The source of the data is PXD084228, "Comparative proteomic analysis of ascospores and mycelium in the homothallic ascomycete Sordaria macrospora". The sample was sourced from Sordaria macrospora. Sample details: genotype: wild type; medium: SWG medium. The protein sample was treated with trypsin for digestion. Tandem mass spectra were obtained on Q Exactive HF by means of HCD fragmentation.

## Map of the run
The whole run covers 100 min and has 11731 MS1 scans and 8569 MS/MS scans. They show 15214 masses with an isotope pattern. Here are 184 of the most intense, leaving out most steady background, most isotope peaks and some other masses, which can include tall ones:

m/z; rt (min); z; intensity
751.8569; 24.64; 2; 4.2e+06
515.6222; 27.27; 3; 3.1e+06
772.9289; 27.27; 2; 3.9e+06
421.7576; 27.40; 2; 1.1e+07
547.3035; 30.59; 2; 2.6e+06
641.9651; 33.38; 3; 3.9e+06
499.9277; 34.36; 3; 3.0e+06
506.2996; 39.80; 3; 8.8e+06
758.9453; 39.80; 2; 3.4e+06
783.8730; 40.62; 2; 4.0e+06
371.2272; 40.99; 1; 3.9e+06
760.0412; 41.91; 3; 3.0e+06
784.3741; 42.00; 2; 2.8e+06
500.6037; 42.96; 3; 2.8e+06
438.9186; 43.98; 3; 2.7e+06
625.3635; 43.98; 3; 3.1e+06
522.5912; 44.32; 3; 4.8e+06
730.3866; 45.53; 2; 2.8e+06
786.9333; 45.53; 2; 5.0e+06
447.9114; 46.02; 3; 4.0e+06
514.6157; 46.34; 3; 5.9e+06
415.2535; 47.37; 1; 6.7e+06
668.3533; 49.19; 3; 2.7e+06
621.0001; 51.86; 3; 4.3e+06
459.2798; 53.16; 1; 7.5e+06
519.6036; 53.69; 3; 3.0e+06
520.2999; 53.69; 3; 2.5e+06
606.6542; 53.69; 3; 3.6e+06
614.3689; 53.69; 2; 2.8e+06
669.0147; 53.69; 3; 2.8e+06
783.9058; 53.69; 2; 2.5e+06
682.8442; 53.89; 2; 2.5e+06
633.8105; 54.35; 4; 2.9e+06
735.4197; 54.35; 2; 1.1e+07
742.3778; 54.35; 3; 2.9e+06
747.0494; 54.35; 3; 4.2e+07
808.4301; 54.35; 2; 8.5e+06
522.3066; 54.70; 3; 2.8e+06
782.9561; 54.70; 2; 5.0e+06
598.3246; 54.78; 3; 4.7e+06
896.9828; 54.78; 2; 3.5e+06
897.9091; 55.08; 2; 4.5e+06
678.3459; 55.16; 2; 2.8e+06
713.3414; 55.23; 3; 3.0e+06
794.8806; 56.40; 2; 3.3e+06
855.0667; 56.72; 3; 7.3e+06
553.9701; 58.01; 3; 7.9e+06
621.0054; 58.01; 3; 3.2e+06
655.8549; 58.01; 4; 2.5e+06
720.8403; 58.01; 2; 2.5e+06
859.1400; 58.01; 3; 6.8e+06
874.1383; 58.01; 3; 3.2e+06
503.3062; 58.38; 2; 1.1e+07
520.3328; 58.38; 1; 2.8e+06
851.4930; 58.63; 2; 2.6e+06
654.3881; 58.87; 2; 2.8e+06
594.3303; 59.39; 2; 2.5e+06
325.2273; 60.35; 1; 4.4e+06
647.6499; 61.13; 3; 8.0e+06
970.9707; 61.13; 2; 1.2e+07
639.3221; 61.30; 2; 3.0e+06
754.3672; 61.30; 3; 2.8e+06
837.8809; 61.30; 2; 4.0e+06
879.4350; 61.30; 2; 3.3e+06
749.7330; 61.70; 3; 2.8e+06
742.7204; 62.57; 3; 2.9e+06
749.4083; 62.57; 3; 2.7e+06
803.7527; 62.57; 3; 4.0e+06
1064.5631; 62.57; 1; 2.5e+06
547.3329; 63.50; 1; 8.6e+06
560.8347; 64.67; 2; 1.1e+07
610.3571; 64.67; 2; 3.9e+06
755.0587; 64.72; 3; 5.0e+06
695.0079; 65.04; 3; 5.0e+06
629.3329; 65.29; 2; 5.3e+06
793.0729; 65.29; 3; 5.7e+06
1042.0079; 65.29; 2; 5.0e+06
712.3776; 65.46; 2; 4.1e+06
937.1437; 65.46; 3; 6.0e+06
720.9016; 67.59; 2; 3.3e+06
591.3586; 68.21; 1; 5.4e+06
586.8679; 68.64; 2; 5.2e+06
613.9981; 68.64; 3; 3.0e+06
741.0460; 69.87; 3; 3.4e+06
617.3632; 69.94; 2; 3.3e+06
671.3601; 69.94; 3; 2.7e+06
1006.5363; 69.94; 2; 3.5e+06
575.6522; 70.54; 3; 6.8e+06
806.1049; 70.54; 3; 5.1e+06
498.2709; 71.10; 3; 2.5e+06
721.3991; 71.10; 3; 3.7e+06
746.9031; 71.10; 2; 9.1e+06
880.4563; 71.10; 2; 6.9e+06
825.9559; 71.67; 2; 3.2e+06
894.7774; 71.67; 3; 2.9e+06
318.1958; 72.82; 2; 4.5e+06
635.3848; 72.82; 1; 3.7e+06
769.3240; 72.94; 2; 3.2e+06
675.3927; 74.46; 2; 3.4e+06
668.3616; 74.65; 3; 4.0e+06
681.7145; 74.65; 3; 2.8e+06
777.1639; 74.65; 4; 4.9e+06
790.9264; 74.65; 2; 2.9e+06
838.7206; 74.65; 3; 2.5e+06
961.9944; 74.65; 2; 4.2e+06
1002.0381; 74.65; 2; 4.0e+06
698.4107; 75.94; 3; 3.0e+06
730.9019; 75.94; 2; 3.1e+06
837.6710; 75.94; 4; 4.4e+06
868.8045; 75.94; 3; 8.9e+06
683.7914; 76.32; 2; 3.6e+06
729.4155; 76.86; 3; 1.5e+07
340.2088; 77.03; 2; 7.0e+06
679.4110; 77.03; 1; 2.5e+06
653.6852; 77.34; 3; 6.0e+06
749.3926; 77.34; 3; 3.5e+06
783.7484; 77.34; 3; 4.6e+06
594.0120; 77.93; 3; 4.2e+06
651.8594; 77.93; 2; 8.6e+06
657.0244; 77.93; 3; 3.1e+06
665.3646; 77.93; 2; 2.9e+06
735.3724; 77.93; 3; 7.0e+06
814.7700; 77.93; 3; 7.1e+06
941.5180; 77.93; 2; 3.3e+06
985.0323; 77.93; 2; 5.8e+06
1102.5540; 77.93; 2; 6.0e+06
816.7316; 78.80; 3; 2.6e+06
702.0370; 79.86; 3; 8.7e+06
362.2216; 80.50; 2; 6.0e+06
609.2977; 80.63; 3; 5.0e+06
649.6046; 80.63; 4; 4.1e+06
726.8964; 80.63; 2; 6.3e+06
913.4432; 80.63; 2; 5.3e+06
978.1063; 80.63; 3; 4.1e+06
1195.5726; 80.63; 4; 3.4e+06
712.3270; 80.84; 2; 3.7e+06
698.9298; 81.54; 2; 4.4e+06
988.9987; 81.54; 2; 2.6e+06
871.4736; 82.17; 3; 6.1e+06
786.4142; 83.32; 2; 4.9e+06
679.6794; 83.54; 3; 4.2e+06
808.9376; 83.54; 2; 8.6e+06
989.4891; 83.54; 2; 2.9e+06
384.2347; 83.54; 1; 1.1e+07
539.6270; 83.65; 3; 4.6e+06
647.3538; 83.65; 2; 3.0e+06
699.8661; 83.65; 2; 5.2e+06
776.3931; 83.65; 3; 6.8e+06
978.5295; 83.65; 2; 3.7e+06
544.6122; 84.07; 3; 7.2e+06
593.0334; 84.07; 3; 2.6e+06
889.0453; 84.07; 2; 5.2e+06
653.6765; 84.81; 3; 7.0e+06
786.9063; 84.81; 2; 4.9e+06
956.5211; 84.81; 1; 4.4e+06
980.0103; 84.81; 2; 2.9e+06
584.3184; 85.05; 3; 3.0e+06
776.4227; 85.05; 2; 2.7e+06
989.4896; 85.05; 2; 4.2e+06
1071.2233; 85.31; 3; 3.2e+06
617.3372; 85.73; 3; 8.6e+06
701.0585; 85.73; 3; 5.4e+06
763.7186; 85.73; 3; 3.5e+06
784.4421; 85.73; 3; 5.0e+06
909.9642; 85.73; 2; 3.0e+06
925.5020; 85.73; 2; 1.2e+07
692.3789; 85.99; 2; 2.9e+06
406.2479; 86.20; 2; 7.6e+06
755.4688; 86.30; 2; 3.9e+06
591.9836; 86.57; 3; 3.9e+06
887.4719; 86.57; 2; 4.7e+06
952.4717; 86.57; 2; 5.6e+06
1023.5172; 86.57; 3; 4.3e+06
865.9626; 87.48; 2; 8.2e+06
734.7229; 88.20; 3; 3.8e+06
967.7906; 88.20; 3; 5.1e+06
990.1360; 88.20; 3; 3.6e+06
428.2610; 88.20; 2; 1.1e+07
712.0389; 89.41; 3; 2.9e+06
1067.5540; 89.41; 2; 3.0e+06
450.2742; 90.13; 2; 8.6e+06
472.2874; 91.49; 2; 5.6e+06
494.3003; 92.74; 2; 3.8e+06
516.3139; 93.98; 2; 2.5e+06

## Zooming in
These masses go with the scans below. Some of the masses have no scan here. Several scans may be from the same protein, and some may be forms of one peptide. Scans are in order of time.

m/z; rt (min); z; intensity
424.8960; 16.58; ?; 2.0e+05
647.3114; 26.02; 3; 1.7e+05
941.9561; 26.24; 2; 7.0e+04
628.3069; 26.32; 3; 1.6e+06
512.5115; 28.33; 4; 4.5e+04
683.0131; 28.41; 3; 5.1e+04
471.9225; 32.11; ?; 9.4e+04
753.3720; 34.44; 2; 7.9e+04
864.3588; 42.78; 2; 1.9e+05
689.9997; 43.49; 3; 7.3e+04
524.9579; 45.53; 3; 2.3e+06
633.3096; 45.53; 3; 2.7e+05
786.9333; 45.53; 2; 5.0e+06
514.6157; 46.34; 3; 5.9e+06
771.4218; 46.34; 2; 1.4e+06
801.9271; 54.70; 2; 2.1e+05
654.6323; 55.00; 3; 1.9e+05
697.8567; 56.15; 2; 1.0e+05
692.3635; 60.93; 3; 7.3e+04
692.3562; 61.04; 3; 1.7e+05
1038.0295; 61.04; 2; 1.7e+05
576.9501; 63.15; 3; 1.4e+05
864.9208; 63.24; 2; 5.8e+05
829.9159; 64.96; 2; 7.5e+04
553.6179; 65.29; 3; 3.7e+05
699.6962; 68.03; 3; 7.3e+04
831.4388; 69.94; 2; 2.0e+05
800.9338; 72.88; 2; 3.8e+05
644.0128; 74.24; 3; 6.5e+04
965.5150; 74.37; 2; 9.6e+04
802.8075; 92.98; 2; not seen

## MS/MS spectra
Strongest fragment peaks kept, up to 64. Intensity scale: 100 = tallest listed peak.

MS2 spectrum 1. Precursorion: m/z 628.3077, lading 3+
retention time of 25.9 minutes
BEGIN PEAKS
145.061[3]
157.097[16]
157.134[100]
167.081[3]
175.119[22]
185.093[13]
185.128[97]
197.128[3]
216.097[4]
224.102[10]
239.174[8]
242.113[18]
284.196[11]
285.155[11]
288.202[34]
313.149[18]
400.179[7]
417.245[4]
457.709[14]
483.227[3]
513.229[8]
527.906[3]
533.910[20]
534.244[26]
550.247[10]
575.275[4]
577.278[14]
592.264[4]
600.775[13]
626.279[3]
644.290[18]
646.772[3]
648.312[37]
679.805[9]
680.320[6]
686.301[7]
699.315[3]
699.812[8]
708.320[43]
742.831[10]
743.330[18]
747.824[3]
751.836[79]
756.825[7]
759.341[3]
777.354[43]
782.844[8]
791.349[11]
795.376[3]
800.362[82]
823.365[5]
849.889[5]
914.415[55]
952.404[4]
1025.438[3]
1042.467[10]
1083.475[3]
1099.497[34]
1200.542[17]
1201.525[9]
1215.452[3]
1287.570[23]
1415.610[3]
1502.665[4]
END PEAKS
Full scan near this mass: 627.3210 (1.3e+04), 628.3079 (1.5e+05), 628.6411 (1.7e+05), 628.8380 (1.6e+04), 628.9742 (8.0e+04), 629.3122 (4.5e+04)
Candidate peptides:
- AIVPSGASTGQHEAC(cam)ELR (0.99)
From: Enolase (SMACR_00379, A0A8S8ZQ61)
Fragment matches: internal-SG = 145.061 | internal-PS-CO = 157.097 | a(2) = 157.134 | internal-PS-H2O = 167.081 | y(1) = 175.119 | internal-PS = 185.093 | b(2) = 185.128 | internal-VP = 197.128 | internal-SGA = 216.097 | internal-PSG-H2O = 224.102 | internal-PSG = 242.113 | b(3) = 284.196 | y(2) = 288.202 | internal-PSGA = 313.149 | internal-PSGAS = 400.179 | y(3) = 417.245 | y(7)^2+ = 457.709 | y(8)-NH3^2+ = 513.229 | y(15)^3+ = 533.910 | y(15)^3+ isotope = 534.244 | y(9)^2+ = 550.247 | y(4) = 577.278 | y(10)-NH3^2+ = 592.264 | y(10)^2+ = 600.775 | y(11)^2+ = 644.290 | y(5) = 648.312 | y(12)^2+ = 679.805 | y(13)-H2O^2+ = 699.315 | y(13)-NH3^2+ = 699.812 | y(13)^2+ = 708.320 | y(14)-H2O^2+ = 742.831 | y(14)-NH3^2+ = 743.330 | y(14)^2+ = 751.836 | y(6)-H2O = 759.341 | y(6) = 777.354 | y(15)-H2O^2+ = 791.349 | y(15)^2+ = 800.362 | y(16)^2+ = 849.889 | y(7) = 914.415 | y(8)-NH3 = 1025.438 | y(8) = 1042.467 | y(9) = 1099.497 | y(10) = 1200.542 | y(11) = 1287.570 | y(14) = 1502.665

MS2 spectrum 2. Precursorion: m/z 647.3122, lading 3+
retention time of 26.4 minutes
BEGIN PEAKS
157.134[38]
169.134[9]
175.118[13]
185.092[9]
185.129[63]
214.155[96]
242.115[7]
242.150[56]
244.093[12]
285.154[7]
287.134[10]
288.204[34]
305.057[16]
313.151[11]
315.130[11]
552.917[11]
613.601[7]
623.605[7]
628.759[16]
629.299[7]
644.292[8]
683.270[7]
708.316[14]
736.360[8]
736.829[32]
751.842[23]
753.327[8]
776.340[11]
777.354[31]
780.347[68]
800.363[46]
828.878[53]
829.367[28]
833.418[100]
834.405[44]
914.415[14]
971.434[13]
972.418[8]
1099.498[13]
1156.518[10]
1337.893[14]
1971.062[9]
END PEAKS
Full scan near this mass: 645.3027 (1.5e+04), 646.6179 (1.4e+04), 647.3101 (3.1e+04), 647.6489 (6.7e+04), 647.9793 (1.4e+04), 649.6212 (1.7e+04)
Candidate peptides:
- AIVPSGASTGQH(cam)EAC(cam)ELR (0.50)
- (cam)-AIVPSGASTGQHEAC(cam)ELR (0.10)
From: Enolase (SMACR_00379, A0A8S8ZQ61), if the peptide is right
Fragment matches (first sequence): a(2) = 157.134 | y(1) = 175.118 | b(2) = 185.129 | internal-PSG = 242.115 | internal-TGQ = 287.134 | y(2) = 288.204 | internal-PSGA = 313.151 | y(15)^3+ = 552.917 | y(12)^2+ = 708.316 | y(13)^2+ = 736.829 | y(6) = 777.354 | y(14)^2+ = 780.347 | y(15)^2+ = 828.878 | y(7) = 971.434 | y(8) = 1099.498 | y(9) = 1156.518

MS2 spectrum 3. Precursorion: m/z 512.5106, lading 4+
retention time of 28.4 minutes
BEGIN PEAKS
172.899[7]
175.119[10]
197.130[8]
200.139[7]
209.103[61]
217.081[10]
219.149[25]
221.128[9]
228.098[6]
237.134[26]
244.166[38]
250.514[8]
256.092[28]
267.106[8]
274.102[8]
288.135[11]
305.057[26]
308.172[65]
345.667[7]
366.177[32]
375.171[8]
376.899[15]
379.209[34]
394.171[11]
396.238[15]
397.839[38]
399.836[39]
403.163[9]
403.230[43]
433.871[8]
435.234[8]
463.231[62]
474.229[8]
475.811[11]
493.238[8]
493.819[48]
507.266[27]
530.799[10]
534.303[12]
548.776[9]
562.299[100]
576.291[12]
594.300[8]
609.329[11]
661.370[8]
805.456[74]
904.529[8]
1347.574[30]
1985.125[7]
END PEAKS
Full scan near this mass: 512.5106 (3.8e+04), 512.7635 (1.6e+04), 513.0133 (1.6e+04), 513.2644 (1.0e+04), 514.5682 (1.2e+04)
Candidate peptides:
- AHVAQSEDGTFVPVEHVPK (0.99)
From: Hyaluronan/mRNA-binding protein domain-containing protein (SMACR_05573, A0A8S8ZAA4)
Fragment matches: b(2) = 209.103 | y(2) = 244.166 | internal-DGT-H2O = 256.092 | internal-DGT = 274.102 | b(3) = 308.172 | internal-VEH = 366.177 | b(4) = 379.209 | y(7)^2+ = 403.230 | internal-PVEH = 463.231 | b(5) = 507.266 | internal-PVEHV = 562.299 | b(6)-H2O = 576.291 | b(6) = 594.300 | y(5) = 609.329 | y(7) = 805.456 | y(8) = 904.529

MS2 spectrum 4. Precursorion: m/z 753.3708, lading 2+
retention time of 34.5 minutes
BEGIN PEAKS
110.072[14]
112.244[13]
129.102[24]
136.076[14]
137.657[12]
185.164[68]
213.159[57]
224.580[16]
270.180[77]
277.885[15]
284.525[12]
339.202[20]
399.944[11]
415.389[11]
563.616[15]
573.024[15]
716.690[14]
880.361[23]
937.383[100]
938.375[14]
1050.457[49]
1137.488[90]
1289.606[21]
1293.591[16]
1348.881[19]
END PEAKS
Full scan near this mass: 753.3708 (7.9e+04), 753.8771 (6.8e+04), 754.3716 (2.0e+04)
Candidate peptides:
- VLGVSLGGSGSSGEGDK (0.90)
From: Amine oxidase (SMACR_08598, A0A8S8ZVK4)
Fragment matches: y(1)-H2O = 129.102 | a(2) = 185.164 | b(2) = 213.159 | b(3) = 270.180 | y(10) = 880.361 | y(11) = 937.383 | y(12) = 1050.457 | y(13) = 1137.488 | y(15) = 1293.591

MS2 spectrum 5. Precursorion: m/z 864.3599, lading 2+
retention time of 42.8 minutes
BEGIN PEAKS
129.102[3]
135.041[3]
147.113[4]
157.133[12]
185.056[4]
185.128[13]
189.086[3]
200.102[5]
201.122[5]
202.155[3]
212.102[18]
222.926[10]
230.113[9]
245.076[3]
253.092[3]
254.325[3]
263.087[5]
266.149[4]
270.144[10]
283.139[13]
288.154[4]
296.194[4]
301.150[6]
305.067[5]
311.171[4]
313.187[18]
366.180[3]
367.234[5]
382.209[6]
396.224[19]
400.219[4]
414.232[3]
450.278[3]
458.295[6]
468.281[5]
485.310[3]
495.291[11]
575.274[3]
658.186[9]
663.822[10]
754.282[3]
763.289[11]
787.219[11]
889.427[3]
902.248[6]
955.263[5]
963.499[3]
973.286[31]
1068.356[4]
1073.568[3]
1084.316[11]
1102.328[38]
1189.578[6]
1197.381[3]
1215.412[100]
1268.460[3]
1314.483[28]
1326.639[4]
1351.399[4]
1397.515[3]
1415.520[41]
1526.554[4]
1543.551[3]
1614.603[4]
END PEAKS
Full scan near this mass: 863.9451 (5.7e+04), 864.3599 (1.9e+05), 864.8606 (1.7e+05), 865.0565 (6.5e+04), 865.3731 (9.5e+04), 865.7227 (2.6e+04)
Candidate peptides:
- IAQTVIEADEEEDDE, carrying a sodium ion in place of a proton (+21.982 Da) at an undetermined site (0.90)
From: 40S ribosomal protein S19 (SMACR_02105, A0A8S8ZGC6)
Fragment matches: a(2) = 157.133 | b(2) = 185.128 | internal-AQ = 200.102 | internal-TV = 201.122 | internal-QT-H2O = 212.102 | internal-QT = 230.113 | y(2)-H2O = 245.076 | y(2) = 263.087 | internal-AQT-H2O = 283.139 | internal-AQT = 301.150 | b(3) = 313.187 | b(4)-H2O = 396.224 | internal-AQTV = 400.219 | b(4) = 414.232 | b(5)-H2O = 495.291 | y(5) = 658.186 | y(6) = 787.219 | y(7) = 902.248 | y(8)-H2O = 955.263 | y(8) = 973.286 | y(9)-H2O = 1084.316 | y(9) = 1102.328 | y(10) = 1215.412 | y(11) = 1314.483 | y(12)-H2O = 1397.515 | y(12) = 1415.520 | y(13)-NH3 = 1526.554 | y(14) = 1614.603

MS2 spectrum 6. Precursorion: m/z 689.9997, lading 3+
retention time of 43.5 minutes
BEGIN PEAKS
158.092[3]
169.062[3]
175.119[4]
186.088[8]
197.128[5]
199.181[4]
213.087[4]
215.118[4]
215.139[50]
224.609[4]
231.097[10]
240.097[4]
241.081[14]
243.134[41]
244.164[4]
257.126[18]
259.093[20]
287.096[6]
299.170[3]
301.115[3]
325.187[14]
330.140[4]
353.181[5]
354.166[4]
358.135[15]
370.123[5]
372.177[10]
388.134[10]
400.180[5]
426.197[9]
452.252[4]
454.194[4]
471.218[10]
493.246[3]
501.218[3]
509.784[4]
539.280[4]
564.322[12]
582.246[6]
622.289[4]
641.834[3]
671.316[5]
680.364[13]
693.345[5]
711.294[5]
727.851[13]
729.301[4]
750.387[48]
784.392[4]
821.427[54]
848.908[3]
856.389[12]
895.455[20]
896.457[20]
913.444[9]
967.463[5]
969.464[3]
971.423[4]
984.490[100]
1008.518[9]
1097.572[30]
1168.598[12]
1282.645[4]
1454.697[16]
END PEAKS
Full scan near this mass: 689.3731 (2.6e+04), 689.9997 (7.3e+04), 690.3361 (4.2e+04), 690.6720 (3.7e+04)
Candidate peptides:
- IEEELGDNAIYAGENFRK (0.99)
From: Enolase (SMACR_00379, A0A8S8ZQ61)
Fragment matches: internal-NA-CO = 158.092 | internal-NA = 186.088 | a(2) = 215.139 | internal-EE-CO = 231.097 | internal-EE-H2O = 241.081 | b(2) = 243.134 | internal-EE = 259.093 | internal-GDN = 287.096 | internal-NAI = 299.170 | internal-DNA = 301.115 | b(3)-H2O = 354.166 | internal-GDNA = 358.135 | internal-EEE-H2O = 370.123 | b(3) = 372.177 | internal-EEE = 388.134 | internal-LGDN = 400.180 | b(4) = 501.218 | y(4) = 564.322 | y(11)^2+ = 641.834 | b(6) = 671.316 | y(13)^2+ = 727.851 | y(6) = 750.387 | y(14)^2+ = 784.392 | y(7) = 821.427 | y(15)^2+ = 848.908 | y(16)^2+ = 913.444 | y(8)-NH3 = 967.463 | y(17)-NH3^2+ = 969.464 | b(9) = 971.423 | y(8) = 984.490 | y(9) = 1097.572 | y(10) = 1168.598 | y(11) = 1282.645 | y(13) = 1454.697

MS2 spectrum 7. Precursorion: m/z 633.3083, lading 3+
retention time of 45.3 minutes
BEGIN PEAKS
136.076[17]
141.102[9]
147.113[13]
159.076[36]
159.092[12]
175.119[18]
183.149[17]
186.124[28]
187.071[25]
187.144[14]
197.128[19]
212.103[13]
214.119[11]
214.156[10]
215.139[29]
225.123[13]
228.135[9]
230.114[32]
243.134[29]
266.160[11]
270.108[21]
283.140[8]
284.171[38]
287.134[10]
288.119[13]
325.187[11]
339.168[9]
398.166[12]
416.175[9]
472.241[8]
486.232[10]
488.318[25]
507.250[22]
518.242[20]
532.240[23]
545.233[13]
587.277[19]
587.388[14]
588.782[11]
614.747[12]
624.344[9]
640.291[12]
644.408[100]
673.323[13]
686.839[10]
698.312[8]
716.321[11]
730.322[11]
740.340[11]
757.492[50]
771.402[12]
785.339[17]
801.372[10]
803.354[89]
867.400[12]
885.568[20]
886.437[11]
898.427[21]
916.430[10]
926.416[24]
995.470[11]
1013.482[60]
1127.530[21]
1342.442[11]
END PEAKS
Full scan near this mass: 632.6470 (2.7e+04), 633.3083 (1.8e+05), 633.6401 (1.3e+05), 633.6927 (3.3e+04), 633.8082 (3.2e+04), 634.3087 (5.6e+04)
Candidate peptides:
- DATQIEINPLSETSDHK (0.99)
From: Succinate--CoA ligase [ADP-forming] subunit beta, mitochondrial (SMACR_00014, A0A8S8ZFW9)
Fragment matches: y(1) = 147.113 | a(2) = 159.076 | b(2) = 187.071 | internal-NP = 212.103 | internal-IE-CO = 215.139 | internal-IE-H2O = 225.123 | internal-IN = 228.135 | internal-TQ = 230.114 | internal-IE = 243.134 | y(2)-H2O = 266.160 | b(3)-H2O = 270.108 | y(2) = 284.171 | b(3) = 288.119 | internal-INP = 325.187 | b(4)-H2O = 398.166 | b(4) = 416.175 | internal-TQIE = 472.241 | y(4) = 486.232 | y(9)^2+ = 507.250 | y(5) = 587.277 | b(6)-H2O = 640.291 | y(6)-H2O = 698.312 | y(6) = 716.321 | y(7)-H2O = 785.339 | y(7) = 803.354 | b(16)-H2O^2+ = 867.400 | y(8)-H2O = 898.427 | y(8) = 916.430 | y(9)-H2O = 995.470 | y(9) = 1013.482 | y(10) = 1127.530
Probably co-isolated: NVKPANFDQQLGVTIVR [z=3] - y(1) = 175.119 | b(2) = 214.119 | y(4) = 488.318 | y(5) = 587.388 | b(6) = 624.344 | y(6) = 644.408 | y(7) = 757.492 | b(8) = 886.437

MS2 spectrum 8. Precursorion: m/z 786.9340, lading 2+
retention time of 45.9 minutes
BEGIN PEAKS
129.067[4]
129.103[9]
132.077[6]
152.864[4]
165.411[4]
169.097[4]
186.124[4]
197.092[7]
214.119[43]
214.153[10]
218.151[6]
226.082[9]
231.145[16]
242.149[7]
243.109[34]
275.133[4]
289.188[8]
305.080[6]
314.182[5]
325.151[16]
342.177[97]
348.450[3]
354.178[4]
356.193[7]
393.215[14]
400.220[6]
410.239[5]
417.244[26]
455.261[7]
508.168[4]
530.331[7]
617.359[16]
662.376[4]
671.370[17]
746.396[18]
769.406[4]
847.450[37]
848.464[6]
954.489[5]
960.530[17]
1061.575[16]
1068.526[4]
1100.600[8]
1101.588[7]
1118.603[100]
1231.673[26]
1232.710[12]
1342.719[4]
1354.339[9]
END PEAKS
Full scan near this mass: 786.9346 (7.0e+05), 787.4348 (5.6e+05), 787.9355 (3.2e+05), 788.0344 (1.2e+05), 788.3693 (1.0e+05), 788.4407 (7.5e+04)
Candidate peptides:
- VNQIGTLTESIQAAK (0.99)
From: Enolase (SMACR_00379, A0A8S8ZQ61)
Fragment matches: y(1)-H2O = 129.103 | a(2) = 186.124 | b(2)-NH3 = 197.092 | b(2) = 214.119 | internal-QI-CO = 214.153 | y(2) = 218.151 | internal-QI = 242.149 | internal-NQ = 243.109 | y(3) = 289.188 | a(3) = 314.182 | b(3)-NH3 = 325.151 | b(3) = 342.177 | internal-NQI = 356.193 | y(4)-NH3 = 400.220 | y(4) = 417.244 | b(4) = 455.261 | y(5) = 530.331 | y(6) = 617.359 | y(13)-H2O^2+ = 671.370 | y(7) = 746.396 | y(8) = 847.450 | y(9) = 960.530 | y(10) = 1061.575 | y(11)-H2O = 1100.600 | y(11)-NH3 = 1101.588 | y(11) = 1118.603 | y(12) = 1231.673 | y(13)-NH3 = 1342.719

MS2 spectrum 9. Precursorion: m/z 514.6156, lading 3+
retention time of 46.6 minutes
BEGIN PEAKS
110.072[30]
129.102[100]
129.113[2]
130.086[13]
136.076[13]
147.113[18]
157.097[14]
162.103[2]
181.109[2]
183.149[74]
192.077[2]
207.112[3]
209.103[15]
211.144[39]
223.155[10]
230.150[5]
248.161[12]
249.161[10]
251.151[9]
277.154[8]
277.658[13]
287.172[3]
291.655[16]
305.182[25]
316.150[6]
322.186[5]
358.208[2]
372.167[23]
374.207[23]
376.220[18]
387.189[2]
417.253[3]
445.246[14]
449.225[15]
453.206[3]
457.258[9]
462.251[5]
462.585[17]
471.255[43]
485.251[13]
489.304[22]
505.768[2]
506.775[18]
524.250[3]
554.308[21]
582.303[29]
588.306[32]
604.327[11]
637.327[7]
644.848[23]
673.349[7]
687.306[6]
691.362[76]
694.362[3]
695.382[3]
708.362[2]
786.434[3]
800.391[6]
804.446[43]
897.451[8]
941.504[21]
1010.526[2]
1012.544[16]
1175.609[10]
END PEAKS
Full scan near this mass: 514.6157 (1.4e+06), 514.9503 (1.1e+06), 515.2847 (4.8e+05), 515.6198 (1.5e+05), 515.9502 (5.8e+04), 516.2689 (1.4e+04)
Candidate peptides:
- GVPLYAHISDLAGTK (0.99)
From: Enolase (SMACR_00379, A0A8S8ZQ61)
Fragment matches: immonium H = 110.072 | a(2) = 129.102 | y(1)-NH3 = 130.086 | immonium Y = 136.076 | y(1) = 147.113 | b(2) = 157.097 | internal-AH-CO = 181.109 | internal-PL-CO = 183.149 | internal-AH = 209.103 | internal-PL = 211.144 | internal-HI-CO = 223.155 | y(2)-H2O = 230.150 | y(2) = 248.161 | internal-LY-CO = 249.161 | internal-HI = 251.151 | internal-LY = 277.154 | y(3)-H2O = 287.172 | y(3) = 305.182 | internal-ISD = 316.150 | internal-AHI = 322.186 | y(4)-H2O = 358.208 | internal-YAH = 372.167 | internal-PLY = 374.207 | y(4) = 376.220 | internal-SDLA = 387.189 | internal-PLYA = 445.246 | internal-HISD = 453.206 | y(9)-H2O^2+ = 462.251 | y(13)^3+ = 462.585 | y(9)^2+ = 471.255 | internal-LYAH = 485.251 | y(5) = 489.304 | y(10)^2+ = 506.775 | internal-PLYAH = 582.303 | y(11)^2+ = 588.306 | y(6) = 604.327 | y(12)^2+ = 644.848 | y(7)-H2O = 673.349 | y(7) = 691.362 | y(8)-H2O = 786.434 | y(8) = 804.446 | y(9) = 941.504 | y(10) = 1012.544 | y(11) = 1175.609

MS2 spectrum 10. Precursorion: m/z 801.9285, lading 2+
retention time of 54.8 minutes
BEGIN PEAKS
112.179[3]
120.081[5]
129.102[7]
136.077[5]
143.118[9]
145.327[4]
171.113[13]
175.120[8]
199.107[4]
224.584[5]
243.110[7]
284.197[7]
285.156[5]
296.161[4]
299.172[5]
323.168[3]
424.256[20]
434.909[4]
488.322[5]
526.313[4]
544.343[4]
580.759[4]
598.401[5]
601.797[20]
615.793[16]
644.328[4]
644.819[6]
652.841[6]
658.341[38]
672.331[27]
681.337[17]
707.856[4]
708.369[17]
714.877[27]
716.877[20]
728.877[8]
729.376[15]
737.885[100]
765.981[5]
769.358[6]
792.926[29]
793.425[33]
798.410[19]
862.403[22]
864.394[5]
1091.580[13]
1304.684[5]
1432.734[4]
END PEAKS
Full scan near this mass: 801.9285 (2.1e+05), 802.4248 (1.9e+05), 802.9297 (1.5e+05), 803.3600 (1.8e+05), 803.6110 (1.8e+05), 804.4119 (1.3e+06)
Candidate peptides:
- AVQNVNEVIGPALIK plus a calcium ion in place of two protons (+37.947 Da), site not determined (0.40)
From: Enolase (SMACR_00379, A0A8S8ZQ61), if the peptide is right
Fragment matches: y(1)-H2O = 129.102 | a(2) = 143.118 | b(2) = 171.113 | b(3) = 299.172 | y(6) = 598.401 | y(12)-NH3^2+ = 644.328 | y(12)^2+ = 652.841 | y(13)-NH3^2+ = 708.369 | y(13)^2+ = 716.877 | precursor-H2O^2+ = 792.926 | precursor-NH3^2+ = 793.425 | y(10) = 1091.580 | y(12) = 1304.684 | y(13) = 1432.734

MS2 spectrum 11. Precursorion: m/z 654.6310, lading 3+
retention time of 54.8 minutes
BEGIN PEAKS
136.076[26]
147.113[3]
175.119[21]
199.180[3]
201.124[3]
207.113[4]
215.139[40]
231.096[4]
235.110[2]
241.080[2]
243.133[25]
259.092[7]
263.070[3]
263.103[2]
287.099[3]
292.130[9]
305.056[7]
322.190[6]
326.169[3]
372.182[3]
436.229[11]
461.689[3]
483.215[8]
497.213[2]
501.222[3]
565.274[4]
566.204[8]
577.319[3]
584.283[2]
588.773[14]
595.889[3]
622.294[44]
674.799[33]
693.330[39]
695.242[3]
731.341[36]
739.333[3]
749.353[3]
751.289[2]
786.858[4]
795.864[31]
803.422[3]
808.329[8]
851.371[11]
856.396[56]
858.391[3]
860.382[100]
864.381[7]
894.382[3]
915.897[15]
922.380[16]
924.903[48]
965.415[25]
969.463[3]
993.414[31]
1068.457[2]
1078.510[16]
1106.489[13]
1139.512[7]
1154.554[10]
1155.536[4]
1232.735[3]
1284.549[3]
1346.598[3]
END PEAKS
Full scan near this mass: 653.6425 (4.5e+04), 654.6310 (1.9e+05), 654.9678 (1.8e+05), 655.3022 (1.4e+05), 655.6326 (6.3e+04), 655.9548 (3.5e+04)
Against scan 6, the neutral mass is about 106.11 Da lighter. The peaks in common include scan 6's b(2), b(3) and b(4). Moved by the same mass, divided by the ion's charge: that scan's y(13)^2+ to 674.799 (y(12)^2+ here), y(14)^2+ to 731.341 (y(13)^2+ here), y(15)^2+ to 795.864 (y(14)^2+ here), y(16)^2+ to 860.382 (y(15)^2+ here).
Candidate peptides:
- IEEELGDNAIYAGENFR with a sodium ion in place of a proton (+21.982 Da); the site is not settled (0.90)
From: Enolase (SMACR_00379, A0A8S8ZQ61)
Fragment matches: immonium Y = 136.076 | y(1) = 175.119 | internal-YA-CO = 207.113 | a(2) = 215.139 | internal-EE-CO = 231.096 | internal-YA = 235.110 | internal-EE-H2O = 241.080 | b(2) = 243.133 | internal-EE = 259.092 | internal-YAG = 292.130 | y(2) = 322.190 | b(3) = 372.182 | y(3) = 436.229 | b(4)-H2O = 483.215 | b(4) = 501.222 | y(4) = 565.274 | y(5) = 622.294 | y(12)^2+ = 674.799 | y(6) = 693.330 | y(13)^2+ = 731.341 | y(14)-H2O^2+ = 786.858 | y(14)^2+ = 795.864 | b(7) = 808.329 | y(15)-H2O^2+ = 851.371 | y(7) = 856.396 | y(15)^2+ = 860.382 | a(8) = 894.382 | y(16)-H2O^2+ = 915.897 | b(8) = 922.380 | y(16)^2+ = 924.903 | a(9) = 965.415 | b(9) = 993.414 | a(10) = 1078.510 | b(10) = 1106.489 | y(10) = 1154.554

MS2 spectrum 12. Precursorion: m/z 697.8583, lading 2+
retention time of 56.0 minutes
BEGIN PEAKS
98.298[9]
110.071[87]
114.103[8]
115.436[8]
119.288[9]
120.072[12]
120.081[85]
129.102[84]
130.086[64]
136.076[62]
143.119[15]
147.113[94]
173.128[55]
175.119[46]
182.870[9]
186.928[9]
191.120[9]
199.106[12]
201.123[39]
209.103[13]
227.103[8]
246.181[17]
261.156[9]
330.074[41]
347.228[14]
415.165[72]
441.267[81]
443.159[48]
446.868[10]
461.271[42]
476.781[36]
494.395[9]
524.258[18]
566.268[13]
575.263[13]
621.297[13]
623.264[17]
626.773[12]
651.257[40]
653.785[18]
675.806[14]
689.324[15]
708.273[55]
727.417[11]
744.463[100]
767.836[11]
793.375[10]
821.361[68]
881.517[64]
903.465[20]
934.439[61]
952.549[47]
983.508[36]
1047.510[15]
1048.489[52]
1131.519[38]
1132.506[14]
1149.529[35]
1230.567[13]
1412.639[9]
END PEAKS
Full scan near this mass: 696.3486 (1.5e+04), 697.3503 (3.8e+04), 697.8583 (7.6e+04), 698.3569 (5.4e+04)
Candidate peptides:
- C(pyrocam)DAIAHGLINTVK (0.70)
From: Succinate--CoA ligase [ADP-forming] subunit beta, mitochondrial (SMACR_00014, A0A8S8ZFW9), if the peptide is right
Fragment matches: immonium H = 110.071 | y(1)-H2O = 129.102 | y(1)-NH3 = 130.086 | y(1) = 147.113 | internal-TV-CO = 173.128 | internal-TV = 201.123 | internal-AH = 209.103 | y(2) = 246.181 | b(3) = 330.074 | y(3) = 347.228 | a(4) = 415.165 | y(8)^2+ = 441.267 | b(4) = 443.159 | y(4) = 461.271 | y(9)^2+ = 476.781 | b(11)-H2O^2+ = 566.268 | b(11)^2+ = 575.263 | b(6) = 651.257 | b(7) = 708.273 | y(7) = 744.463 | b(8) = 821.361 | y(8) = 881.517 | b(9) = 934.439 | y(9) = 952.549 | b(10) = 1048.489 | b(11)-H2O = 1131.519 | b(11)-NH3 = 1132.506 | b(11) = 1149.529

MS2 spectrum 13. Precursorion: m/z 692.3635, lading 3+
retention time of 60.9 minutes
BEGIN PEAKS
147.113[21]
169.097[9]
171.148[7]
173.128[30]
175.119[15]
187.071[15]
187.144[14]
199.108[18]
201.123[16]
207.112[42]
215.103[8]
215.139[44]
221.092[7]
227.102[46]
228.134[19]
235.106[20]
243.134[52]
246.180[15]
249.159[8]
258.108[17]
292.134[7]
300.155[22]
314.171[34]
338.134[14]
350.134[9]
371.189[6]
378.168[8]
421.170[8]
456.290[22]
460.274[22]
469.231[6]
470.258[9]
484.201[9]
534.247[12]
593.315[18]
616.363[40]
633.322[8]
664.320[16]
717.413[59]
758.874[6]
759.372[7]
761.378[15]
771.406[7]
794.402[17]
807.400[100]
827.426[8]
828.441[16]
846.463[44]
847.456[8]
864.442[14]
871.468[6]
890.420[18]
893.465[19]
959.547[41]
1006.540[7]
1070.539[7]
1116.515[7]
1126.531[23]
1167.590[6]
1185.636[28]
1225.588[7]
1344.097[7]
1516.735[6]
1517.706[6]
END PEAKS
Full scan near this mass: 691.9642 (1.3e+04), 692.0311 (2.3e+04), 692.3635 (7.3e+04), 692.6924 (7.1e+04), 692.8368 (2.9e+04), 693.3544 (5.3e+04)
Candidate peptides:
- AYGELVQEPEIETGVDVVK (0.90)
From: Isocitrate lyase (SMACR_04370, A0A8S8ZJP5)
Fragment matches: y(1) = 147.113 | y(3)^2+ = 173.128 | internal-GE = 187.071 | internal-EP-CO = 199.108 | a(2) = 207.112 | internal-VD = 215.103 | internal-EL-CO = 215.139 | internal-YG = 221.092 | internal-EP = 227.102 | internal-VQ = 228.134 | b(2) = 235.106 | internal-EL = 243.134 | y(2) = 246.180 | internal-QE = 258.108 | b(3) = 292.134 | internal-GEL = 300.155 | internal-VDV = 314.171 | internal-YGE = 350.134 | internal-GVDV = 371.189 | b(4) = 421.170 | y(4) = 460.274 | internal-EPEI = 469.231 | internal-ELVQ = 470.258 | internal-QEPE = 484.201 | b(5) = 534.247 | y(11)^2+ = 593.315 | y(6) = 616.363 | b(6) = 633.322 | y(7) = 717.413 | b(7) = 761.378 | y(14)^2+ = 771.406 | y(8)-H2O = 828.441 | y(8) = 846.463 | b(8) = 890.420 | y(9) = 959.547 | b(10) = 1116.515 | y(11) = 1185.636 | b(14) = 1516.735

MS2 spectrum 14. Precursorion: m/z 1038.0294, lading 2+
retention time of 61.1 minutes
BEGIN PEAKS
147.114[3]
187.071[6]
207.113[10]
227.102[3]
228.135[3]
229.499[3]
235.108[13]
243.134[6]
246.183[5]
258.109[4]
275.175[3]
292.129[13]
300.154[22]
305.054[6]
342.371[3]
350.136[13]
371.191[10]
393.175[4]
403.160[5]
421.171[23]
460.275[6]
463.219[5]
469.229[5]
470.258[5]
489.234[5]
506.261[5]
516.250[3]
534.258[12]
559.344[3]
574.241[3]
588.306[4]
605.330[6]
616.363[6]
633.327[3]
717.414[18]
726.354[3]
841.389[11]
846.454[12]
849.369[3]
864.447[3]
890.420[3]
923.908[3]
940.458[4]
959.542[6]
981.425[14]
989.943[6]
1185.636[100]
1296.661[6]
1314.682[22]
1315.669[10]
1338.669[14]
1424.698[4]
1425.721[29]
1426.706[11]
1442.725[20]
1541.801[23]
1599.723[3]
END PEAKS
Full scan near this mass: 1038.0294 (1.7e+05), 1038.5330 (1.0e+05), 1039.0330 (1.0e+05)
Same neutral mass as scan 13, at another charge and at about the same time. Shared peaks include scan 13's y(1), y(2), y(4), y(6), y(7), y(8), y(9) and y(11).
Candidate peptides:
- AYGELVQEPEIETGVDVVK (0.99)
From: Isocitrate lyase (SMACR_04370, A0A8S8ZJP5)
Fragment matches: y(1) = 147.114 | internal-GE = 187.071 | a(2) = 207.113 | internal-EP = 227.102 | internal-VQ = 228.135 | b(2) = 235.108 | internal-EL = 243.134 | y(2) = 246.183 | internal-QE = 258.109 | b(3) = 292.129 | internal-GEL = 300.154 | internal-YGE = 350.136 | internal-GVDV = 371.191 | a(4) = 393.175 | b(4)-H2O = 403.160 | b(4) = 421.171 | y(4) = 460.275 | internal-YGEL = 463.219 | internal-EPEI = 469.229 | internal-ELVQ = 470.258 | a(5) = 506.261 | b(5)-H2O = 516.250 | b(5) = 534.258 | y(5) = 559.344 | a(6) = 605.330 | y(6) = 616.363 | b(6) = 633.327 | y(7) = 717.414 | y(8) = 846.454 | b(8) = 890.420 | y(9) = 959.542 | y(11) = 1185.636 | y(12)-H2O = 1296.661 | y(12) = 1314.682 | y(13)-NH3 = 1425.721 | y(13) = 1442.725 | y(14) = 1541.801

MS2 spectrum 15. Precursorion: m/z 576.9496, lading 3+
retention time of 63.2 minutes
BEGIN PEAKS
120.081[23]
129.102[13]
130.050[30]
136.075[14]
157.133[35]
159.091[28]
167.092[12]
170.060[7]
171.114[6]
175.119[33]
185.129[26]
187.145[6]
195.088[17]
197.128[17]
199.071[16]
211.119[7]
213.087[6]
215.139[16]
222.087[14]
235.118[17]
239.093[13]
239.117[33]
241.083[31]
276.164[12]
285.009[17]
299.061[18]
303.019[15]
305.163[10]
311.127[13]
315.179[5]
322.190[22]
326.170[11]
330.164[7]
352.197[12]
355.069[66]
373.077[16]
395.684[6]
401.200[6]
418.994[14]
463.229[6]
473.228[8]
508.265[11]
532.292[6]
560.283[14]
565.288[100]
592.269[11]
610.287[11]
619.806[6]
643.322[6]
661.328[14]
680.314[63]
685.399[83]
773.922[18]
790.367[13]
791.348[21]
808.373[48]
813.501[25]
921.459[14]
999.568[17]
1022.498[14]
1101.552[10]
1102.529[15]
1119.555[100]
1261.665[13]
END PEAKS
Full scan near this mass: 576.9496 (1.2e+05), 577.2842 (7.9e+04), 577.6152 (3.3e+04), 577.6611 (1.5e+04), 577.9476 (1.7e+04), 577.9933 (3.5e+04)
Candidate peptides:
- (ac)-SEITHPTIQDGWFR (0.99)
From: PABS domain-containing protein (SMACR_06606, A0A8S8ZQ55)
Fragment matches: immonium F = 120.081 | b(1) = 130.050 | immonium W = 159.091 | y(1) = 175.119 | internal-IT-CO = 187.145 | internal-IT-H2O = 197.128 | internal-IT = 215.139 | internal-HP = 235.118 | b(2)-H2O = 241.083 | y(2)-NH3 = 305.163 | y(2) = 322.190 | internal-ITH = 352.197 | b(7)-H2O^2+ = 395.684 | b(4) = 473.228 | y(3) = 508.265 | y(9)^2+ = 560.283 | y(4) = 565.288 | b(5)-H2O = 592.269 | b(5) = 610.287 | y(10)-H2O^2+ = 619.806 | y(5) = 680.314 | b(7)-H2O = 790.367 | y(6)-NH3 = 791.348 | b(7) = 808.373 | b(8) = 921.459 | y(8) = 1022.498 | y(9)-H2O = 1101.552 | y(9)-NH3 = 1102.529 | y(9) = 1119.555

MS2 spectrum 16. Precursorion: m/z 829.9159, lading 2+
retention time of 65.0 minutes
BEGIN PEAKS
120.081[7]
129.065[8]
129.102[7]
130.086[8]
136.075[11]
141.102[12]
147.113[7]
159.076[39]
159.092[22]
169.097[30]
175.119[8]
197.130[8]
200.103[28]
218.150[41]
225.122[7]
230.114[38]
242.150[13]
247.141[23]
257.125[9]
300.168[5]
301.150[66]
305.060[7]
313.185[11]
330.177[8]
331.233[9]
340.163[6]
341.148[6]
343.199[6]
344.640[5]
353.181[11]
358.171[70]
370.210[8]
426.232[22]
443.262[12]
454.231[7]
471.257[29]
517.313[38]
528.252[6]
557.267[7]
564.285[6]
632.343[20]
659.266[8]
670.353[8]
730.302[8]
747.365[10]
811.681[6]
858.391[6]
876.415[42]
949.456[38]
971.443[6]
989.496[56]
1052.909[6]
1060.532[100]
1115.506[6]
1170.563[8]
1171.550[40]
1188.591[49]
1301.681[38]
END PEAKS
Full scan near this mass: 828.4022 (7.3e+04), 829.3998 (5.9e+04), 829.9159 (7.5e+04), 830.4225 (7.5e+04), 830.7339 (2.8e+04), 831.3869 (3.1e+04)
Candidate peptides:
- TGAQLQAIEDDWLAK (0.90)
From: Isocitrate lyase (SMACR_04370, A0A8S8ZJP5)
Fragment matches: internal-GA = 129.065 | y(1)-H2O = 129.102 | y(1)-NH3 = 130.086 | y(1) = 147.113 | b(2) = 159.076 | immonium W = 159.092 | internal-AQ = 200.103 | y(2) = 218.150 | b(3) = 230.114 | internal-QL = 242.150 | internal-GAQ = 257.125 | internal-AQL = 313.185 | a(4) = 330.177 | y(3) = 331.233 | b(4)-H2O = 340.163 | b(4)-NH3 = 341.148 | b(4) = 358.171 | internal-QLQ = 370.210 | a(5) = 443.262 | b(5)-NH3 = 454.231 | b(5) = 471.257 | y(4) = 517.313 | y(5) = 632.343 | b(7) = 670.353 | y(6) = 747.365 | y(7)-H2O = 858.391 | y(7) = 876.415 | y(8) = 989.496 | y(9) = 1060.532 | y(10)-NH3 = 1171.550 | y(10) = 1188.591 | y(11) = 1301.681

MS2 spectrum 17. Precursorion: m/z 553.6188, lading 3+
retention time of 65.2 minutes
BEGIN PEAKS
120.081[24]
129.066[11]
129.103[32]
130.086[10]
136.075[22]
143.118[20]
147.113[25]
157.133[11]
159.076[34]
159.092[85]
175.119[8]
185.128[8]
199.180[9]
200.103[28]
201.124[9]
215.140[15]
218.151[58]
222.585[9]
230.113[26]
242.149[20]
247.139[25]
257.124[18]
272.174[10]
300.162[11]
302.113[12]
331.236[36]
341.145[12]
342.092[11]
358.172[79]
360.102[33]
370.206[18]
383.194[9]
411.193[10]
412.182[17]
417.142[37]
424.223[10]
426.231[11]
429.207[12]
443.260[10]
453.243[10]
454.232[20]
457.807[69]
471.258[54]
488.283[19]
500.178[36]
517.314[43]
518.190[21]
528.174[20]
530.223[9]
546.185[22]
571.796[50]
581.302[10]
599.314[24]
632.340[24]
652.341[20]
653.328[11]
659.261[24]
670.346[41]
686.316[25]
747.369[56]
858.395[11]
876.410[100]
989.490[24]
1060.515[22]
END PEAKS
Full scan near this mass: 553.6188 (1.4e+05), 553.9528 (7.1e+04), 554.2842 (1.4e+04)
Same neutral mass as scan 16, at another charge and at about the same time. The peaks in common include that scan's y(1), y(2), y(3), y(4), y(5), y(6), y(7) and y(8).
Candidate peptides:
- TGAQLQAIEDDWLAK (0.99)
From: Isocitrate lyase (SMACR_04370, A0A8S8ZJP5)
Fragment matches: internal-GA = 129.066 | y(1)-H2O = 129.103 | y(1)-NH3 = 130.086 | y(1) = 147.113 | internal-AI-CO = 157.133 | b(2) = 159.076 | immonium W = 159.092 | internal-AI = 185.128 | internal-AQ = 200.103 | y(2)-NH3 = 201.124 | y(2) = 218.151 | b(3) = 230.113 | internal-QL = 242.149 | internal-GAQ = 257.124 | internal-DW = 302.113 | y(3) = 331.236 | b(4)-NH3 = 341.145 | internal-EDD-H2O = 342.092 | b(4) = 358.172 | internal-EDD = 360.102 | internal-QLQ = 370.206 | internal-DDW = 417.142 | a(5) = 443.260 | b(5)-H2O = 453.243 | b(5)-NH3 = 454.232 | b(5) = 471.258 | y(4) = 517.314 | internal-DDWL = 530.223 | internal-EDDW = 546.185 | b(6)-H2O = 581.302 | b(6) = 599.314 | y(5) = 632.340 | b(7)-H2O = 652.341 | b(7)-NH3 = 653.328 | b(7) = 670.346 | y(6) = 747.369 | y(7)-H2O = 858.395 | y(7) = 876.410 | y(8) = 989.490

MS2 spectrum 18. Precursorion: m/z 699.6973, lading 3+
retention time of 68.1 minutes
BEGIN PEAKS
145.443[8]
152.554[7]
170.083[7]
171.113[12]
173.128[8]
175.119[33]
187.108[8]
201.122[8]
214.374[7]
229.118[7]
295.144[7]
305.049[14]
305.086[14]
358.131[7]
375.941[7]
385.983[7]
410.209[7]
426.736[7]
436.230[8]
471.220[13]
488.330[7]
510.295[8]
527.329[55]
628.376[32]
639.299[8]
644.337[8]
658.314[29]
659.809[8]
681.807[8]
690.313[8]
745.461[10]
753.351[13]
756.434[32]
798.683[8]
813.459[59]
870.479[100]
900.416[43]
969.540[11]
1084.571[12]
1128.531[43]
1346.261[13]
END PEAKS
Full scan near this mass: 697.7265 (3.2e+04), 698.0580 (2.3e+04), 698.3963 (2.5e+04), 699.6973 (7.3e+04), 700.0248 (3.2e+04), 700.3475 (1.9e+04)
Candidate peptides:
- LN(deam)GGQPANFLDVGGGATPAAIR (0.98)
From: Succinate--CoA ligase [ADP-forming] subunit beta, mitochondrial (SMACR_00014, A0A8S8ZFW9)
Fragment matches: y(1) = 175.119 | a(2) = 201.122 | b(2) = 229.118 | y(10)-H2O^2+ = 426.736 | b(5) = 471.220 | y(5) = 527.329 | y(6) = 628.376 | internal-PANFLD = 658.314 | b(8) = 753.351 | y(8) = 756.434 | y(9) = 813.459 | y(10) = 870.479 | b(9) = 900.416 | y(11) = 969.540 | y(12) = 1084.571 | b(11) = 1128.531

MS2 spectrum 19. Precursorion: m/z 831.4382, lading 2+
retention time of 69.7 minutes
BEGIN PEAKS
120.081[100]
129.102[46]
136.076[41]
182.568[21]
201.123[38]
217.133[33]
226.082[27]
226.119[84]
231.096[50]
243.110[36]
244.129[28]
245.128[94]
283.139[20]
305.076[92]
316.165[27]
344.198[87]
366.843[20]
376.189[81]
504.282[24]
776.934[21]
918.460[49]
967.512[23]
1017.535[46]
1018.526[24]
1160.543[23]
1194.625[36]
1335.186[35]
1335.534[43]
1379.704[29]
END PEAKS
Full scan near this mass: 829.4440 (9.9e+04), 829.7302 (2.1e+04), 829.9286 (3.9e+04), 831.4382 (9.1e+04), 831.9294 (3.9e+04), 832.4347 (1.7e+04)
Candidate peptides:
- TEAPFVVADDLKPM(ox)L (0.90)
From: Succinyl-CoA:3-ketoacid-coenzyme A transferase (SMACR_05910, A0A8S8ZW97)
Fragment matches: immonium F = 120.081 | b(2) = 231.096 | internal-APF = 316.165 | internal-PFV = 344.198 | y(3) = 376.189 | y(4) = 504.282 | y(8) = 918.460 | y(9) = 1017.535

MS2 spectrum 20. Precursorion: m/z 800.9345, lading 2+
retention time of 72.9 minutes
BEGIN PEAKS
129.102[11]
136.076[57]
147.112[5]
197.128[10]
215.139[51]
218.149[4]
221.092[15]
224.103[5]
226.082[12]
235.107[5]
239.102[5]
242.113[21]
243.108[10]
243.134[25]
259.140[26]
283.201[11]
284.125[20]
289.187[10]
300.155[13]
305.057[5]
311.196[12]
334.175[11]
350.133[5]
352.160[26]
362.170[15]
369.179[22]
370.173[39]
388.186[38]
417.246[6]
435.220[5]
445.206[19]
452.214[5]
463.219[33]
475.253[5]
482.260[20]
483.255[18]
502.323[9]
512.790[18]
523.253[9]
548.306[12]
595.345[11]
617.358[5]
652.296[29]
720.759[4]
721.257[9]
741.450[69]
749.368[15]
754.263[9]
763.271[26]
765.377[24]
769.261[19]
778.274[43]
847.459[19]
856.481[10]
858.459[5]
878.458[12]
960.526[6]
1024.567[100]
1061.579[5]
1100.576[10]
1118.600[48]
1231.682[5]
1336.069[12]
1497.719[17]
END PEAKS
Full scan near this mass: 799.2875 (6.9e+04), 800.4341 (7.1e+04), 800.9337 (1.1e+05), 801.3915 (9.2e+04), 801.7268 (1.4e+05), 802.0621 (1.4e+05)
Against scan 8, the neutral mass is about 28.00 Da heavier. The peaks in common include that scan's y(3), y(4), y(6), y(8), y(9), y(10), y(11) and y(12). Moved by the same mass: scan 8's b(2) to 242.113, b(3) to 370.173, b(4) to 483.255.
Candidate peptides:
- (fo)-VNQIGTLTESIQAAK (0.85)
From: Enolase (SMACR_00379, A0A8S8ZQ61)
Fragment matches: y(1)-H2O = 129.102 | y(1) = 147.112 | y(2) = 218.149 | b(2)-H2O = 224.103 | b(2) = 242.113 | y(3) = 289.187 | b(3)-H2O = 352.160 | b(3) = 370.173 | y(4) = 417.246 | b(4) = 483.255 | b(5)-NH3 = 523.253 | y(6) = 617.358 | y(8) = 847.459 | y(9) = 960.526 | y(10) = 1061.579 | y(11)-H2O = 1100.576 | y(11) = 1118.600 | y(12) = 1231.682

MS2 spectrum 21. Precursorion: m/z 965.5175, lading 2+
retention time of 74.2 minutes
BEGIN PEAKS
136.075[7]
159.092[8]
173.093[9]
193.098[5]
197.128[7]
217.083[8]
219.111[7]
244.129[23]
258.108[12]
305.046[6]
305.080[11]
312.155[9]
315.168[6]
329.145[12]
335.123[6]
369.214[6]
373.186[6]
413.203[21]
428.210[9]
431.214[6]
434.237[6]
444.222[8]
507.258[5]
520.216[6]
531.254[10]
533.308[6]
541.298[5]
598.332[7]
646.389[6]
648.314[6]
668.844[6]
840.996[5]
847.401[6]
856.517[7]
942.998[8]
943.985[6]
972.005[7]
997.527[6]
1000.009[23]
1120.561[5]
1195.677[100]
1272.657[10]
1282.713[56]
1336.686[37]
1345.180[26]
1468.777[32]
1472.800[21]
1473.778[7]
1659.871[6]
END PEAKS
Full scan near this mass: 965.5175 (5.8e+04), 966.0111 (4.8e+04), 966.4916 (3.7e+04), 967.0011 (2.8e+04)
Candidate peptides:
- TAAFAWSPGANPLLVTGTR (0.99)
From: Protein transport protein SEC31 (SMACR_06728, A0A8S8ZL78)
Fragment matches: immonium W = 159.092 | b(2) = 173.093 | internal-AF = 219.111 | b(3) = 244.129 | b(4)-H2O = 373.186 | y(4) = 434.237 | b(5)-H2O = 444.222 | y(5) = 533.308 | y(11)-NH3^2+ = 541.298 | y(6) = 646.389 | b(6) = 648.314 | y(8) = 856.517 | y(12) = 1195.677 | y(13) = 1282.713 | y(14) = 1468.777

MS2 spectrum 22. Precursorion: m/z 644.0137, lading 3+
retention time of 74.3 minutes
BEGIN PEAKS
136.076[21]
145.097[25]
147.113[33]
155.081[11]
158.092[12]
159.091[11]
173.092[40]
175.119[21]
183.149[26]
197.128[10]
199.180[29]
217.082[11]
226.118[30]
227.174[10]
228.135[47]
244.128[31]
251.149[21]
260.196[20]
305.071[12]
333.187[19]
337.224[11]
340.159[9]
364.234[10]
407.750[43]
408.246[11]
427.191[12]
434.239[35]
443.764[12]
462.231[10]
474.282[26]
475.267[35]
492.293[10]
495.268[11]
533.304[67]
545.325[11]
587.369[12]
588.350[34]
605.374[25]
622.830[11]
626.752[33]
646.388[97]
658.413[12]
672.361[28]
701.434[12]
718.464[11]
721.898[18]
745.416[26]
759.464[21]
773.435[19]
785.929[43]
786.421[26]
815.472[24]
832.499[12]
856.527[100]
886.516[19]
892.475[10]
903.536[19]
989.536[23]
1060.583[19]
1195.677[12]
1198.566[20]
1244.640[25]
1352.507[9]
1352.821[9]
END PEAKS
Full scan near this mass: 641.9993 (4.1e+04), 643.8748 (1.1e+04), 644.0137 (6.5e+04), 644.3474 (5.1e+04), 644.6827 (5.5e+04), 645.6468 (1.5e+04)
Same neutral mass as scan 21, in a different charge state and at about the same time. Shared peaks include that scan's b(2), b(3), y(4), y(5), y(6), y(8) and y(12).
Candidate peptides:
- TAAFAWSPGANPLLVTGTR (0.99)
From: Protein transport protein SEC31 (SMACR_06728, A0A8S8ZL78)
Fragment matches: a(2) = 145.097 | b(2)-H2O = 155.081 | y(1)-NH3 = 158.092 | immonium W = 159.091 | b(2) = 173.092 | y(1) = 175.119 | b(3)-H2O = 226.118 | b(3) = 244.128 | y(3) = 333.187 | internal-PGAN = 340.159 | y(4) = 434.239 | b(5) = 462.231 | y(5) = 533.304 | y(6) = 646.388 | y(7) = 759.464 | y(8) = 856.527 | y(12) = 1195.677

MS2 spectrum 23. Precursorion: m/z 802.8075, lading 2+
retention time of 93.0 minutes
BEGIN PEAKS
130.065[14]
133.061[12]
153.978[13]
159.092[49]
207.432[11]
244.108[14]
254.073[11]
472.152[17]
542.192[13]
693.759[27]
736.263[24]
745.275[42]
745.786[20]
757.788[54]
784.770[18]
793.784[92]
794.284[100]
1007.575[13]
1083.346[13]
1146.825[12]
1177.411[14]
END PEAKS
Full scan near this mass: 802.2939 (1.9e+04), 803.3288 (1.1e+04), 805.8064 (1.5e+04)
Candidate peptides: no peptide assigned

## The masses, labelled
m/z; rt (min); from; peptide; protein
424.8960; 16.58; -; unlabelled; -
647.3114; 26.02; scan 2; AIVPSGASTGQH(cam)EAC(cam)ELR (only a guess); Enolase (A0A8S8ZQ61), if the peptide is right
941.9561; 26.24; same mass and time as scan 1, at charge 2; AIVPSGASTGQHEAC(cam)ELR; Enolase (A0A8S8ZQ61)
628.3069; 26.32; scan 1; AIVPSGASTGQHEAC(cam)ELR; Enolase (A0A8S8ZQ61)
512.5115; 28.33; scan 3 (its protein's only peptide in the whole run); AHVAQSEDGTFVPVEHVPK; Hyaluronan/mRNA-binding protein domain-containing protein (A0A8S8ZAA4) (rests on one peptide)
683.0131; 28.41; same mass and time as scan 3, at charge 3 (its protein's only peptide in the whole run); AHVAQSEDGTFVPVEHVPK; Hyaluronan/mRNA-binding protein domain-containing protein (A0A8S8ZAA4) (rests on one peptide)
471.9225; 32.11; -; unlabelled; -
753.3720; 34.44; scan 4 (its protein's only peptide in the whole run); VLGVSLGGSGSSGEGDK; Amine oxidase (A0A8S8ZVK4) (rests on one peptide)
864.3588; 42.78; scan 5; IAQTVIEADEEEDDE, carrying a sodium ion in place of a proton (+21.982 Da) at an undetermined site; 40S ribosomal protein S19 (A0A8S8ZGC6)
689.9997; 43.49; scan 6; IEEELGDNAIYAGENFRK; Enolase (A0A8S8ZQ61)
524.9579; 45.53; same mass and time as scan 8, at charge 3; VNQIGTLTESIQAAK; Enolase (A0A8S8ZQ61)
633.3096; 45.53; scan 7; DATQIEINPLSETSDHK; Succinate--CoA ligase [ADP-forming] subunit beta, mitochondrial (A0A8S8ZFW9)
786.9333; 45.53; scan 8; VNQIGTLTESIQAAK; Enolase (A0A8S8ZQ61)
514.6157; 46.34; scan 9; GVPLYAHISDLAGTK; Enolase (A0A8S8ZQ61)
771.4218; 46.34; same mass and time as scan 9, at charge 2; GVPLYAHISDLAGTK; Enolase (A0A8S8ZQ61)
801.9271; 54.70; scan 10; AVQNVNEVIGPALIK and a calcium ion in place of two protons (+37.947 Da), position not fixed by the fragments (only a guess); Enolase (A0A8S8ZQ61), if the peptide is right
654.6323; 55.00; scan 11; IEEELGDNAIYAGENFR with a sodium ion in place of a proton (+21.982 Da) (unlocalised); Enolase (A0A8S8ZQ61)
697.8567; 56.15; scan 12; C(pyrocam)DAIAHGLINTVK (uncertain); Succinate--CoA ligase [ADP-forming] subunit beta, mitochondrial (A0A8S8ZFW9), if the peptide is right
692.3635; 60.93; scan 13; AYGELVQEPEIETGVDVVK; Isocitrate lyase (A0A8S8ZJP5)
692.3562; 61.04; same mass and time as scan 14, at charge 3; AYGELVQEPEIETGVDVVK; Isocitrate lyase (A0A8S8ZJP5)
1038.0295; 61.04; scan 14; AYGELVQEPEIETGVDVVK; Isocitrate lyase (A0A8S8ZJP5)
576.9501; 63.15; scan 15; (ac)-SEITHPTIQDGWFR; PABS domain-containing protein (A0A8S8ZQ55)
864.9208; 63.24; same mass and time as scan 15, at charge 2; (ac)-SEITHPTIQDGWFR; PABS domain-containing protein (A0A8S8ZQ55)
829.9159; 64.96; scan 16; TGAQLQAIEDDWLAK; Isocitrate lyase (A0A8S8ZJP5)
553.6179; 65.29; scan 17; TGAQLQAIEDDWLAK; Isocitrate lyase (A0A8S8ZJP5)
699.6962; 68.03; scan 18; LN(deam)GGQPANFLDVGGGATPAAIR; Succinate--CoA ligase [ADP-forming] subunit beta, mitochondrial (A0A8S8ZFW9)
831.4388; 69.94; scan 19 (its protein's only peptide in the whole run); TEAPFVVADDLKPM(ox)L; Succinyl-CoA:3-ketoacid-coenzyme A transferase (A0A8S8ZW97) (rests on one peptide)
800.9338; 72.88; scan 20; (fo)-VNQIGTLTESIQAAK; Enolase (A0A8S8ZQ61)
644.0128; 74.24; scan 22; TAAFAWSPGANPLLVTGTR; Protein transport protein SEC31 (A0A8S8ZL78)
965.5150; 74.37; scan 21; TAAFAWSPGANPLLVTGTR; Protein transport protein SEC31 (A0A8S8ZL78)
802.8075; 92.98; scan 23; unlabelled; -

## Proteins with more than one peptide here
- Scans 1, 6, 8, 9, 11 and 20: 5 peptides of Enolase (SMACR_00379, A0A8S8ZQ61). These scans cover residues 33-50, 127-141, 348-362 and 417-434 of its 438 residues. Scans 2 and 10 may belong here too.
- Scans 7 and 18: 2 peptides of Succinate--CoA ligase [ADP-forming] subunit beta, mitochondrial (SMACR_00014, A0A8S8ZFW9). These scans cover residues 235-251 and 321-342 of its 447 residues. Scan 12 may belong here too.
- Scans 13, 14, 16 and 17: 2 peptides of Isocitrate lyase (SMACR_04370, A0A8S8ZJP5). These scans cover residues 297-311 and 493-511 of its 548 residues.